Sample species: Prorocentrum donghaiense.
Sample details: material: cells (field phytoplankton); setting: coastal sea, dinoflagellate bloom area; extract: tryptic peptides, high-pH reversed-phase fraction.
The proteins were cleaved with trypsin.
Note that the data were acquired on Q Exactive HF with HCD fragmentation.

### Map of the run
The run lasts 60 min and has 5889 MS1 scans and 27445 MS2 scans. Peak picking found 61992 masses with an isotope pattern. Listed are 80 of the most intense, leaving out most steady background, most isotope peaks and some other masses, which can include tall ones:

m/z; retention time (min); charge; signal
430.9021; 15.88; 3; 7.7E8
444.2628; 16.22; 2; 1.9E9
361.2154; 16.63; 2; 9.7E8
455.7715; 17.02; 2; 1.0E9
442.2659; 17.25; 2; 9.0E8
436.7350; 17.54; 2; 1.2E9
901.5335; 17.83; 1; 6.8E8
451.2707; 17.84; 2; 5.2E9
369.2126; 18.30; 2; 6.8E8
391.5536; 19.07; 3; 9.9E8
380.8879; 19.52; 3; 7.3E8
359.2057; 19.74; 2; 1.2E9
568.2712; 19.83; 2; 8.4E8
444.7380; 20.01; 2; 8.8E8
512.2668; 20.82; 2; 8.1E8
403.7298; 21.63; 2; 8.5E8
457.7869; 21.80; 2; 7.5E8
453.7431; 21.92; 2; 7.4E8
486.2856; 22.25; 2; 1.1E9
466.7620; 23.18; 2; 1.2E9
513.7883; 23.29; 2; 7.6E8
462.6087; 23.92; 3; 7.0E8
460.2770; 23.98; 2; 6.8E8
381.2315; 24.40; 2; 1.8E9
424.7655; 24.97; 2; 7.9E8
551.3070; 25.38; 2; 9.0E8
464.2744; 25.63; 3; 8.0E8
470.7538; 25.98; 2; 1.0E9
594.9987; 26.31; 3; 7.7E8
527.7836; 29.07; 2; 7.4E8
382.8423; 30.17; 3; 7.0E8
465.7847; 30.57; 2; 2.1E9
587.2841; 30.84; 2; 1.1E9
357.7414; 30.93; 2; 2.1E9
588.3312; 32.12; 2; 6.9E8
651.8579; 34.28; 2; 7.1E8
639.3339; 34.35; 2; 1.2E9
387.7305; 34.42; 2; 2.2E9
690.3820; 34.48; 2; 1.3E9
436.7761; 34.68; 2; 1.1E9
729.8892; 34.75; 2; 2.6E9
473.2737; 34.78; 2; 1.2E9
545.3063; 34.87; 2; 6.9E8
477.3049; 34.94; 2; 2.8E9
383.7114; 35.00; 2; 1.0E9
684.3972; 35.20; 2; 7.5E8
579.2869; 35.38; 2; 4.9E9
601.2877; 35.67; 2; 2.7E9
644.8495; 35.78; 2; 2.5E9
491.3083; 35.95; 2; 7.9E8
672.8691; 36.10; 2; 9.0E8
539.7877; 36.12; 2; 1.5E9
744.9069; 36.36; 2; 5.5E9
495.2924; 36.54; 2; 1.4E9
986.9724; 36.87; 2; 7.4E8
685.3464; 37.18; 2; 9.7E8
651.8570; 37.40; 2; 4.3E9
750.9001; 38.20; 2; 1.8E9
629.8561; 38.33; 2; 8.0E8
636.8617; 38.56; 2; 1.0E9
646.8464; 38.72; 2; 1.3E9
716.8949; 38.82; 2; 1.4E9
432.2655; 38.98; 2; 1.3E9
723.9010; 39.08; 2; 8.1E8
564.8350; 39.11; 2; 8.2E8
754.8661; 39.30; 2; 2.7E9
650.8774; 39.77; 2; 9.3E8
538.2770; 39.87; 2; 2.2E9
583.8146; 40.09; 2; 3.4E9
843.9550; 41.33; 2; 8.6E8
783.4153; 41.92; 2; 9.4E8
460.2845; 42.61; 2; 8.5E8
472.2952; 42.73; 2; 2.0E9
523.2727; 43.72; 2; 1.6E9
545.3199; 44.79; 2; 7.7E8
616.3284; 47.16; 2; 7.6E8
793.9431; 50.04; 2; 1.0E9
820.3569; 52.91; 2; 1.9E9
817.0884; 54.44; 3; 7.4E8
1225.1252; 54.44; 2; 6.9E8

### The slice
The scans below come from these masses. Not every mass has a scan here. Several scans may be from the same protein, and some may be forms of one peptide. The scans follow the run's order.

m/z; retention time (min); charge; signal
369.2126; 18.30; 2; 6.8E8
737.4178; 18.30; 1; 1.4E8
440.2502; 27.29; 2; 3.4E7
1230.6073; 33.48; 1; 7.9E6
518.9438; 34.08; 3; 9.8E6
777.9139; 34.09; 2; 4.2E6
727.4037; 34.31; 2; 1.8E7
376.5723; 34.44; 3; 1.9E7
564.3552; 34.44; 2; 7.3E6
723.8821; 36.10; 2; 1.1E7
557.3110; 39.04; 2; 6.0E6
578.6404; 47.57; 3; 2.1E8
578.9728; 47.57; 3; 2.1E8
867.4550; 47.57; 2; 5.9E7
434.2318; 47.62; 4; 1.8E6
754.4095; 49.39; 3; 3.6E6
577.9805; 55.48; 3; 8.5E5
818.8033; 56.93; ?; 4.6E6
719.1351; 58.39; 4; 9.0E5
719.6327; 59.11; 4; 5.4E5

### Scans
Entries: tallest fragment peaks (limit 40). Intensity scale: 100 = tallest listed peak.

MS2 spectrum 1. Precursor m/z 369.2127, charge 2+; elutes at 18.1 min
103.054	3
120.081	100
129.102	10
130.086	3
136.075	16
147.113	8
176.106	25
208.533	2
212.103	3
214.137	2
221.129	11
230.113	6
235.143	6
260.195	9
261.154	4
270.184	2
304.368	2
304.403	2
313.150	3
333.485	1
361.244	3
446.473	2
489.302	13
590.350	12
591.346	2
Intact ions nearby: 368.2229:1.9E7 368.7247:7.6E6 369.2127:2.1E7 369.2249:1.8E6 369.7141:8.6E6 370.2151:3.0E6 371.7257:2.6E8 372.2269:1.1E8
Assignments: immonium F at 120.081 | y5 at 489.302 | y6 at 590.350 | a2 at 221.129 | y1-H2O at 129.102 | y2 at 260.195 | y1 at 147.113 | TGA internal at 230.113 | y3 at 361.244 | y1-NH3 at 130.086 | TGA-H2O internal at 212.103
Proposed peptide: FTGATLK (confident)
Source protein: Integrase catalytic domain-containing protein (PCOR1329_LOCUS63263, A0ABN9W1V1, Prorocentrum cordatum)

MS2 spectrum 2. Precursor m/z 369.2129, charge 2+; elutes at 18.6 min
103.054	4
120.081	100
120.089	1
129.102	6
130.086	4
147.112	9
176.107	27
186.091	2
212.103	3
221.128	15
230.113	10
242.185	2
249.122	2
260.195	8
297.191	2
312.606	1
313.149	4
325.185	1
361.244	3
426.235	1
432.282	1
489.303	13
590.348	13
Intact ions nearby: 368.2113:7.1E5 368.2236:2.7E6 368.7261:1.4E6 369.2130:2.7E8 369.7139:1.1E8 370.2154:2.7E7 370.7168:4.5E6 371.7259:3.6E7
The same precursor as scan 1. Shared peaks include that scan's y1, y2, y3, y5 and y6.
Assignments: immonium F at 120.081 | a2 at 221.128 | y5 at 489.303 | y6 at 590.348 | TGA internal at 230.113 | y1 at 147.112 | y2 at 260.195 | y1-H2O at 129.102 | y1-NH3 at 130.086 | TGA-H2O internal at 212.103 | y3 at 361.244 | y2-H2O at 242.185 | b2 at 249.122 | y4 at 432.282
Proposed peptide: FTGATLK (confident)
Source protein: Integrase catalytic domain-containing protein (PCOR1329_LOCUS63263, A0ABN9W1V1, Prorocentrum cordatum)

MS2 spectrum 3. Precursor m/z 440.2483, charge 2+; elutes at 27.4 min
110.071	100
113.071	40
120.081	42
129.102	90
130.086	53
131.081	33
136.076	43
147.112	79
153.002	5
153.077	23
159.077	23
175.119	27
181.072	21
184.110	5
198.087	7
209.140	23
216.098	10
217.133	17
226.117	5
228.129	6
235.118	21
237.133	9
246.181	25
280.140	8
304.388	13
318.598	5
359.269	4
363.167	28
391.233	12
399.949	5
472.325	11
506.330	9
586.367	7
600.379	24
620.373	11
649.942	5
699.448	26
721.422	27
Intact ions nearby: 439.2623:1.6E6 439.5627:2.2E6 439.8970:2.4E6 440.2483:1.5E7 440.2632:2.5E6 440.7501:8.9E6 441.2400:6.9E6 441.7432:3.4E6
Assignments: -
Proposed peptide: no confident match

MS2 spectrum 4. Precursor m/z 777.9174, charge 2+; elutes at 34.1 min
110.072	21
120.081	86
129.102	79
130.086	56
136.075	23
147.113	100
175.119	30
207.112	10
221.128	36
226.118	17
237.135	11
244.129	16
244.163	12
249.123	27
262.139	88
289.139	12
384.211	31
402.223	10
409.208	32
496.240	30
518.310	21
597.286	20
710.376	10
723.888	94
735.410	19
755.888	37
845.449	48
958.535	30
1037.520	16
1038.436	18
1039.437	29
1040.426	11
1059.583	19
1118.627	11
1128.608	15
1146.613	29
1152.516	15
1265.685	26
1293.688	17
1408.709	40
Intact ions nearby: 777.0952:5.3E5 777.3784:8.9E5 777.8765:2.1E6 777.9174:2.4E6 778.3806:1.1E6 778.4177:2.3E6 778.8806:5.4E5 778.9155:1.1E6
Assignments: y1 at 147.113 | y2 at 262.139 | immonium F at 120.081 | y1-H2O at 129.102 | y1-NH3 at 130.086 | b7 at 845.449 | b12 at 1408.709 | a2 at 221.128 | y3 at 409.208 | y4 at 496.240 | b8 at 958.535 | b10 at 1146.613 | b2 at 249.123 | a11 at 1265.685 | b4 at 518.310 | y5 at 597.286 | b9 at 1059.583 | b11 at 1293.688 | y9 at 1037.520 | y2-H2O at 244.129 | b10-H2O at 1128.608 | a10 at 1118.627 | y6 at 710.376
Proposed peptide: TFIRPTEITSFDK (probable)
Source protein: Uncharacterized protein (PCOR1329_LOCUS32812, A0ABN9SUT2, Prorocentrum cordatum)

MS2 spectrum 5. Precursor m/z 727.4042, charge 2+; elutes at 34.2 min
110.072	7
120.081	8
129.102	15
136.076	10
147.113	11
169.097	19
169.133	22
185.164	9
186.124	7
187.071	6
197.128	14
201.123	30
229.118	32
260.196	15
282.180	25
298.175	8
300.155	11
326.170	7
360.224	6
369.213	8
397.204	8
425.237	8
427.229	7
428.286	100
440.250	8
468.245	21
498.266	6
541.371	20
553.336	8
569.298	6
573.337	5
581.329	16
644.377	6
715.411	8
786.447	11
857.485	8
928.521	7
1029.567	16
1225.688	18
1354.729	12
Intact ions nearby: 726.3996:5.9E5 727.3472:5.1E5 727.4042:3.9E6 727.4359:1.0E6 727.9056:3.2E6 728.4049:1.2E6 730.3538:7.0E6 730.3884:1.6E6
Assignments: y2-NH3 at 201.123 | y1-H2O at 129.102 | y1 at 147.113 | y10 at 786.447 | y9 at 715.411 | y11 at 857.485 | y4 at 360.224 | y8 at 644.377 | y7 at 573.337
Proposed peptide: AE(+14.02)PVSVAAAAAAAAAAK (likely)
Source protein: Uncharacterized protein (PCOR1329_LOCUS63013, A0ABN9W4Z5, Prorocentrum cordatum), if the peptide is right

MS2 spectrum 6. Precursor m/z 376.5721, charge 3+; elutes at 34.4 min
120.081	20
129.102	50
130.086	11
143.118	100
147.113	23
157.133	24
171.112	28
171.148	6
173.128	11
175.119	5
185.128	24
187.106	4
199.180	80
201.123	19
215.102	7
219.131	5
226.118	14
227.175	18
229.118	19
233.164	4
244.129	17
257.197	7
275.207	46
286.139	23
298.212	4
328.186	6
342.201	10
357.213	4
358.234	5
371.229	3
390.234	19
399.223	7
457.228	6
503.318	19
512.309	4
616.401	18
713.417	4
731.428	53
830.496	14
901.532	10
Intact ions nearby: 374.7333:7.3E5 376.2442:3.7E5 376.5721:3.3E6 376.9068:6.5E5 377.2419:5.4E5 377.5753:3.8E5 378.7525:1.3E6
Assignments: AV-CO internal at 143.118 | a2 at 199.180 | y6 at 731.428 | y1-H2O at 129.102 | y2 at 275.207 | AV internal at 171.112 | IA-CO internal at 157.133 | IA internal at 185.128 | AVD internal at 286.139 | y1 at 147.113 | DL internal at 229.118 | y4 at 503.318 | y3 at 390.234 | DL-CO internal at 201.123 | y5 at 616.401 | b2 at 227.175 | DK internal at 244.129 | y7 at 830.496 | y1-NH3 at 130.086 | y8 at 901.532 | DLL internal at 342.201 | IAVD internal at 399.223 | y2-H2O at 257.197 | VD internal at 215.102 | DLLD internal at 457.228 | VDL internal at 328.186 | y6-H2O at 713.417 | b3 at 298.212 | y6-H2O++ at 357.213 | y3-NH3++ at 187.106 | b5 at 512.309
Proposed peptide: IIAVDLLDKK (confident)
Source protein: S-(hydroxymethyl)glutathione dehydrogenase (PCOR1329_LOCUS23848, A0ABN9RUG4, Prorocentrum cordatum)

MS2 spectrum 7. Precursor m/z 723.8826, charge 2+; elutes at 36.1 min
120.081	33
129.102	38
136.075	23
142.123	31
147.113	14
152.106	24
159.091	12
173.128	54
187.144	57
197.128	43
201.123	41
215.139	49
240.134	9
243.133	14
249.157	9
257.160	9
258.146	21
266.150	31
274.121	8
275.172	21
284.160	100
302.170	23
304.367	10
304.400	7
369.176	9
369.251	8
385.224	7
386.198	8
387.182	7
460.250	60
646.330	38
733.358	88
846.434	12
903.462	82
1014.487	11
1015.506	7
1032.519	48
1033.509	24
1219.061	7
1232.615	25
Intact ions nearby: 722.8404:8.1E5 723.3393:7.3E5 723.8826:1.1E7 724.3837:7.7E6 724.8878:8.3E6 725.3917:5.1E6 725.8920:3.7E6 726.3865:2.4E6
Assignments: b3-H2O at 284.160 | y6 at 733.358 | y8 at 903.462 | y4 at 460.250 | a2 at 187.144 | SL-CO internal at 173.128 | b2 at 215.139 | y9 at 1032.519 | b2-H2O at 197.128 | SL internal at 201.123 | y1-H2O at 129.102 | y5 at 646.330 | y11 at 1232.615 | b3 at 302.170 | y2-NH3 at 258.146 | y2 at 275.172 | y1 at 147.113 | LE internal at 243.133 | y7 at 846.434 | immonium W at 159.091 | y9-H2O at 1014.487 | y2-H2O at 257.160 | y3-NH3 at 386.198
Proposed peptide: LTSLEGISWGQQK (confident)
Source protein: Uncharacterized protein (PCOR1329_LOCUS56822, A0ABN9VFL5, Prorocentrum cordatum)

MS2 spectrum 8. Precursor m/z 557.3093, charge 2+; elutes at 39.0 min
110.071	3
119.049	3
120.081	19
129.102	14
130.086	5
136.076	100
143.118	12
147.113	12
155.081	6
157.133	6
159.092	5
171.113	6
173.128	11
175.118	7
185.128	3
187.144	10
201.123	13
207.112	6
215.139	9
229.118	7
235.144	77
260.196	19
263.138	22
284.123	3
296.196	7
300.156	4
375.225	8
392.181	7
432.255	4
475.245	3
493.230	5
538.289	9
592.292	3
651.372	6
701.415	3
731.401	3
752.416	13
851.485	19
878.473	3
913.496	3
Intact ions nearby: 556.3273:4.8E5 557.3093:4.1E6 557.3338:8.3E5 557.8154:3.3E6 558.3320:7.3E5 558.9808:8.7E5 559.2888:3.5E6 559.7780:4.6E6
Assignments: immonium Y at 136.076 | a2 at 235.144 | b2 at 263.138 | y7 at 851.485 | y2 at 260.196 | y1-H2O at 129.102 | VT internal at 201.123 | y6 at 752.416 | y1 at 147.113 | VT-CO internal at 173.128 | TL-CO internal at 187.144 | y4 at 538.289 | TL internal at 215.139 | y3 at 375.225 | DL internal at 229.118 | LYD internal at 392.181 | y5 at 651.372 | y1-NH3 at 130.086 | TLYD internal at 493.230
Proposed peptide: YVVTLYDLK (probable)
Source protein: Calpain catalytic domain-containing protein (PCOR1329_LOCUS70910, A0ABN9WVD1, Prorocentrum cordatum)

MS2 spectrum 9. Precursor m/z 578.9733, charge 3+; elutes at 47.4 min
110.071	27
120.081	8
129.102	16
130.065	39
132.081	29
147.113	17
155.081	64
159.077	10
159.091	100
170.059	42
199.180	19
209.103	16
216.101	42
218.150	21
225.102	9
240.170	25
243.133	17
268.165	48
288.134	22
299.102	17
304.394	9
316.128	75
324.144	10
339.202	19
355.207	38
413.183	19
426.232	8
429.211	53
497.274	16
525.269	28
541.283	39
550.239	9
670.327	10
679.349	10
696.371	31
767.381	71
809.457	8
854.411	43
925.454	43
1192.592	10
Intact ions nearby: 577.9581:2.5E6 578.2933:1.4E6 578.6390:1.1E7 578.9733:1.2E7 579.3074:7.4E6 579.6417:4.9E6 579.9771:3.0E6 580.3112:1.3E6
Assignments: immonium W at 159.091 | b2 at 316.128 | y6 at 767.381 | PG internal at 155.081 | b3 at 429.211 | IPG internal at 268.165 | y8 at 925.454 | y7 at 854.411 | y4 at 541.283 | y3 at 355.207 | b6 at 696.371 | immonium H at 110.071 | a2 at 288.134 | y2 at 218.150 | PEW internal at 413.183 | PGIA internal at 339.202 | EL internal at 243.133 | y1 at 147.113 | HA internal at 209.103 | y1-H2O at 129.102 | y11 at 1192.592 | WH internal at 324.144 | y5 at 670.327 | AS internal at 159.077 | PEWH internal at 550.239 | b7 at 809.457 | PGIAS internal at 426.232
Proposed peptide: WELIPGIASPEWHAK at M+1 (confident)
Source protein: Uncharacterized protein (PCOR1329_LOCUS84995, A0ABN9YDU7, Prorocentrum cordatum)

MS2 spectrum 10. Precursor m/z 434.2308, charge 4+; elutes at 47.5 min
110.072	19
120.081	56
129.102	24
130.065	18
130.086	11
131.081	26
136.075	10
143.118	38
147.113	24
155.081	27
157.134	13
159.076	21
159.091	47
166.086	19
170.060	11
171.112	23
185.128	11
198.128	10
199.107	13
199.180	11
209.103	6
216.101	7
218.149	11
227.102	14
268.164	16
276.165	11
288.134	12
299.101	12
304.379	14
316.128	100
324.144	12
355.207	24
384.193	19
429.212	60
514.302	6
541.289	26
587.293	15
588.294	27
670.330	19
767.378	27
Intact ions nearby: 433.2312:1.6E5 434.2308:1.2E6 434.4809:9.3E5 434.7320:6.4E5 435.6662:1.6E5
Assignments: b2 at 316.128 | b3 at 429.212 | immonium W at 159.091 | GI-CO internal at 143.118 | y6 at 767.378 | y11-NH3++ at 588.294 | PG internal at 155.081 | AS-CO internal at 131.081 | y4 at 541.289 | y3 at 355.207 | y1 at 147.113 | y1-H2O at 129.102 | GI internal at 171.112 | AS internal at 159.076 | immonium H at 110.072 | y5 at 670.330 | y6++ at 384.193 | IPG internal at 268.164 | PE internal at 227.102 | IA-CO internal at 157.134 | PE-CO internal at 199.107 | WH internal at 324.144 | a2 at 288.134 | y2 at 218.149 | IA internal at 185.128 | y1-NH3 at 130.086 | HA internal at 209.103
Proposed peptide: WELIPGIASPEWHAK (confident)
Source protein: Uncharacterized protein (PCOR1329_LOCUS84995, A0ABN9YDU7, Prorocentrum cordatum)

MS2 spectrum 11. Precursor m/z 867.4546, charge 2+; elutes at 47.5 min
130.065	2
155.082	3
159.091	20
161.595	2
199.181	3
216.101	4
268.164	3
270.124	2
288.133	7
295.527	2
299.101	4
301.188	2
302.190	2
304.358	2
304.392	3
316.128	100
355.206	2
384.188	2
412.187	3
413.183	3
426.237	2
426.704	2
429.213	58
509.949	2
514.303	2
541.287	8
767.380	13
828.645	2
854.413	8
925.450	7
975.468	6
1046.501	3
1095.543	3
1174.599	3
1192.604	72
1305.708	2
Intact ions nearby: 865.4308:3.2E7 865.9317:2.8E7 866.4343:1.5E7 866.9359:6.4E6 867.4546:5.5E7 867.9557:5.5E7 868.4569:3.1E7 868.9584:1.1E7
The same neutral mass as scan 10, in a different charge state and at about the same time. Shared peaks include that scan's b2, b3, y3, y4 and y6.
Assignments: b2 at 316.128 | y11 at 1192.604 | b3 at 429.213 | immonium W at 159.091 | y6 at 767.380 | y7 at 854.413 | y4 at 541.287 | y8 at 925.450 | a2 at 288.133 | PG internal at 155.082 | y10 at 1095.543 | IPG internal at 268.164 | PEW internal at 413.183 | y11-H2O at 1174.599 | y3 at 355.206
Proposed peptide: WELIPGIASPEWHAK (confident)
Source protein: Uncharacterized protein (PCOR1329_LOCUS84995, A0ABN9YDU7, Prorocentrum cordatum)

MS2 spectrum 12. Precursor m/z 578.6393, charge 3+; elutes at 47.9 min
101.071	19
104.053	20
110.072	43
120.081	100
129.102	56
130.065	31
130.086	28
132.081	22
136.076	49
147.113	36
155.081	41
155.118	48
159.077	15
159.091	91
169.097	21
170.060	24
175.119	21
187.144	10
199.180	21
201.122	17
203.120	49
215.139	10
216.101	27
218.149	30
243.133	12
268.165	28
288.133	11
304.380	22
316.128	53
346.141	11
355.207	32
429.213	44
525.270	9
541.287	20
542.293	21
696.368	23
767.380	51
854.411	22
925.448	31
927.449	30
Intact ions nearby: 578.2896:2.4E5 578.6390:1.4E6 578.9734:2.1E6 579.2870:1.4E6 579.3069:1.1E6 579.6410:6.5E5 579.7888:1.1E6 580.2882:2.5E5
The same neutral mass as scan 11, at another charge and at about the same time. Recurring here: scan 11's b2, b3, y3, y4, y6, y7 and y8.
Assignments: immonium W at 159.091 | y1-H2O at 129.102 | b2 at 316.128 | y6 at 767.380 | b3 at 429.213 | immonium H at 110.072 | PG internal at 155.081 | y1 at 147.113 | y3 at 355.207 | y8 at 925.448 | y2 at 218.149 | IPG internal at 268.165 | y1-NH3 at 130.086 | b6 at 696.368 | y7 at 854.411 | b4 at 542.293 | y4 at 541.287 | y2-NH3 at 201.122 | AS internal at 159.077 | EL internal at 243.133 | a2 at 288.133 | EL-CO internal at 215.139
Proposed peptide: WELIPGIASPEWHAK (confident)
Source protein: Uncharacterized protein (PCOR1329_LOCUS84995, A0ABN9YDU7, Prorocentrum cordatum)

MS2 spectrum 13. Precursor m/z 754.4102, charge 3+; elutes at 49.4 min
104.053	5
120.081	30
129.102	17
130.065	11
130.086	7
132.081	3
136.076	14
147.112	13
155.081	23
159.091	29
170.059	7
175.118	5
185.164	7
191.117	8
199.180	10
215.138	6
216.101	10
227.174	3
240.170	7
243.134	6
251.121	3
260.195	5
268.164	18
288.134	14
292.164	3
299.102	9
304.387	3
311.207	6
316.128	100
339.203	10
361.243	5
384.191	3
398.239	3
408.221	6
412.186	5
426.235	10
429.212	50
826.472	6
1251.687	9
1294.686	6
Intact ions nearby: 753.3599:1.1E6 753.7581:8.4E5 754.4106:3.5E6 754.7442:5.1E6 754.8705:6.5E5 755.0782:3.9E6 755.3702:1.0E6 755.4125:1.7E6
Assignments: b2 at 316.128 | b3 at 429.212 | immonium W at 159.091 | PG internal at 155.081 | IPG internal at 268.164 | y1-H2O at 129.102 | a2 at 288.134 | y1 at 147.112 | PGIAS internal at 426.235 | LI-CO internal at 199.180 | PGIA internal at 339.203 | y1-NH3 at 130.086 | y11 at 1294.686 | EL internal at 243.134 | TI internal at 215.138 | y3 at 361.243 | y2 at 260.195 | LI internal at 227.174
Proposed peptide: WELIPGIASPEWHAK(+43.01)AATIK (unlikely)
Source protein: Uncharacterized protein (PCOR1329_LOCUS84995, A0ABN9YDU7, Prorocentrum cordatum), if the peptide is right

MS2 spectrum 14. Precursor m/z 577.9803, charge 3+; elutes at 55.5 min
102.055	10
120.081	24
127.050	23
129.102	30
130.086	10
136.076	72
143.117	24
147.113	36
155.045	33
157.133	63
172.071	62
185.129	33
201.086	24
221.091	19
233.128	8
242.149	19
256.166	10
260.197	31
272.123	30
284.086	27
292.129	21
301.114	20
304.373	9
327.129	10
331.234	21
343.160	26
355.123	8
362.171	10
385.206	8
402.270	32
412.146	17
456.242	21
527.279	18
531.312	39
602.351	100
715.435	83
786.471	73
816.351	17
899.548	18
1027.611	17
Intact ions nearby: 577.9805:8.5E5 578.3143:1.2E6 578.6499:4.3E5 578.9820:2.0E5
Assignments: -
Proposed peptide: no confident match

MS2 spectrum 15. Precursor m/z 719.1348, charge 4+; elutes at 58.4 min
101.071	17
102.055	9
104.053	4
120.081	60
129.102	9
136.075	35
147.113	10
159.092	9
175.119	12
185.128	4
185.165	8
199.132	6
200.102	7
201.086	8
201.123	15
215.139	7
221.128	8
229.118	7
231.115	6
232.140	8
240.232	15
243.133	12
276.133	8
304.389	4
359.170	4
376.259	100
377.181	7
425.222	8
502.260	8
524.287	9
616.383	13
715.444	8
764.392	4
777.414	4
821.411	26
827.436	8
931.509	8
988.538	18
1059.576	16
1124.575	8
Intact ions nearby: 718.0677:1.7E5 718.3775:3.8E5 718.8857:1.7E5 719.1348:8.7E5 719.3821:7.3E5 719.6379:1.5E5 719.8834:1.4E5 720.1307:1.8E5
Assignments: immonium F at 120.081 | immonium Y at 136.075 | y7 at 821.411 | a2 at 201.123 | y1 at 175.119 | a1 at 102.055 | PPMVV internal at 524.287 | y4 at 502.260 | y10 at 1124.575 | PPMV internal at 425.222 | b2 at 229.118 | y6 at 764.392 | immonium M at 104.053
Proposed peptide: EVAEAVTILEAPPMVVVGFVGYVETPR at M+1 (possible)
Source protein: 60S ribosomal protein L3 (PCOR1329_LOCUS8019, A0ABN9Q1V9, Prorocentrum cordatum), if the peptide is right

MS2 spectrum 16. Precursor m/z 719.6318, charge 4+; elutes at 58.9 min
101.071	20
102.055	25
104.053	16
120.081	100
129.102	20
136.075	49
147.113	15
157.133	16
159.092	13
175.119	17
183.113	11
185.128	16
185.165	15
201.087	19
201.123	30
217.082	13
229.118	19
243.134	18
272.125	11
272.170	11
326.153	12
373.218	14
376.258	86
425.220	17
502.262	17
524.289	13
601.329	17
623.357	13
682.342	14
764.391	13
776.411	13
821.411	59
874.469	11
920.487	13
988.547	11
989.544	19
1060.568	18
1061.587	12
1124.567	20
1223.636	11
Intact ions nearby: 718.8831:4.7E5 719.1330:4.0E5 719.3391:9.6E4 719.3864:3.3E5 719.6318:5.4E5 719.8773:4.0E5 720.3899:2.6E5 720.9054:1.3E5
Assignments: immonium F at 120.081 | y7 at 821.411 | immonium Y at 136.075 | a2 at 201.123 | a1 at 102.055 | y10 at 1124.567 | b2 at 229.118 | AE internal at 201.087 | LE internal at 243.134 | PPMV internal at 425.220 | y1 at 175.119 | y5 at 601.329 | y4 at 502.262 | immonium M at 104.053 | y3 at 373.218 | b7-H2O at 682.342 | y8 at 920.487 | y6 at 764.391 | PPMVV internal at 524.289 | PPMVVV internal at 623.357 | PPM internal at 326.153 | b12 at 1223.636 | y2 at 272.170 | AEA internal at 272.125
Proposed peptide: EVAEAVTILEAPPMVVVGFVGYVETPR at M+3 (probable)
Source protein: 60S ribosomal protein L3 (PCOR1329_LOCUS8019, A0ABN9Q1V9, Prorocentrum cordatum)

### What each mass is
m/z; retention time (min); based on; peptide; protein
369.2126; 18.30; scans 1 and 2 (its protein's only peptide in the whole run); FTGATLK; Integrase catalytic domain-containing protein (A0ABN9W1V1) (rests on one peptide)
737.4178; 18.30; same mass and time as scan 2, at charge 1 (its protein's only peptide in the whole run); FTGATLK; Integrase catalytic domain-containing protein (A0ABN9W1V1) (rests on one peptide)
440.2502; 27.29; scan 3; unknown; -
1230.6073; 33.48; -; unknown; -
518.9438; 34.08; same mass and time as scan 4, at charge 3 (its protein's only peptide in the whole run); TFIRPTEITSFDK; Uncharacterized protein (A0ABN9SUT2) (rests on one peptide)
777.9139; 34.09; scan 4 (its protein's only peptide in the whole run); TFIRPTEITSFDK; Uncharacterized protein (A0ABN9SUT2) (rests on one peptide)
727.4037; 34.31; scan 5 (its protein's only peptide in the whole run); AE(+14.02)PVSVAAAAAAAAAAK (uncertain); Uncharacterized protein (A0ABN9W4Z5), if the peptide is right (rests on one peptide)
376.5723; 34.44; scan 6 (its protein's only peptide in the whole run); IIAVDLLDKK; S-(hydroxymethyl)glutathione dehydrogenase (A0ABN9RUG4) (rests on one peptide)
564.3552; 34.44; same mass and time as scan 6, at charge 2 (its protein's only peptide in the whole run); IIAVDLLDKK; S-(hydroxymethyl)glutathione dehydrogenase (A0ABN9RUG4) (rests on one peptide)
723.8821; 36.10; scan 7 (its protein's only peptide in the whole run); LTSLEGISWGQQK; Uncharacterized protein (A0ABN9VFL5) (rests on one peptide)
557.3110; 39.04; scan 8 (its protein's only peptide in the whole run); YVVTLYDLK; Calpain catalytic domain-containing protein (A0ABN9WVD1) (rests on one peptide)
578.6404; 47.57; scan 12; WELIPGIASPEWHAK; Uncharacterized protein (A0ABN9YDU7)
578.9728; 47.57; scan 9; WELIPGIASPEWHAK at M+1; Uncharacterized protein (A0ABN9YDU7)
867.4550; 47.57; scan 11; WELIPGIASPEWHAK; Uncharacterized protein (A0ABN9YDU7)
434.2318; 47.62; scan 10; WELIPGIASPEWHAK; Uncharacterized protein (A0ABN9YDU7)
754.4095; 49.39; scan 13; WELIPGIASPEWHAK(+43.01)AATIK (only a guess); Uncharacterized protein (A0ABN9YDU7), if the peptide is right
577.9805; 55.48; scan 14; unknown; -
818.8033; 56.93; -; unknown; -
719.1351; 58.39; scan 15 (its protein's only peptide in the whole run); EVAEAVTILEAPPMVVVGFVGYVETPR at M+1 (uncertain); 60S ribosomal protein L3 (A0ABN9Q1V9), if the peptide is right (rests on one peptide)
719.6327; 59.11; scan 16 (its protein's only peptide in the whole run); EVAEAVTILEAPPMVVVGFVGYVETPR at M+3; 60S ribosomal protein L3 (A0ABN9Q1V9) (rests on one peptide)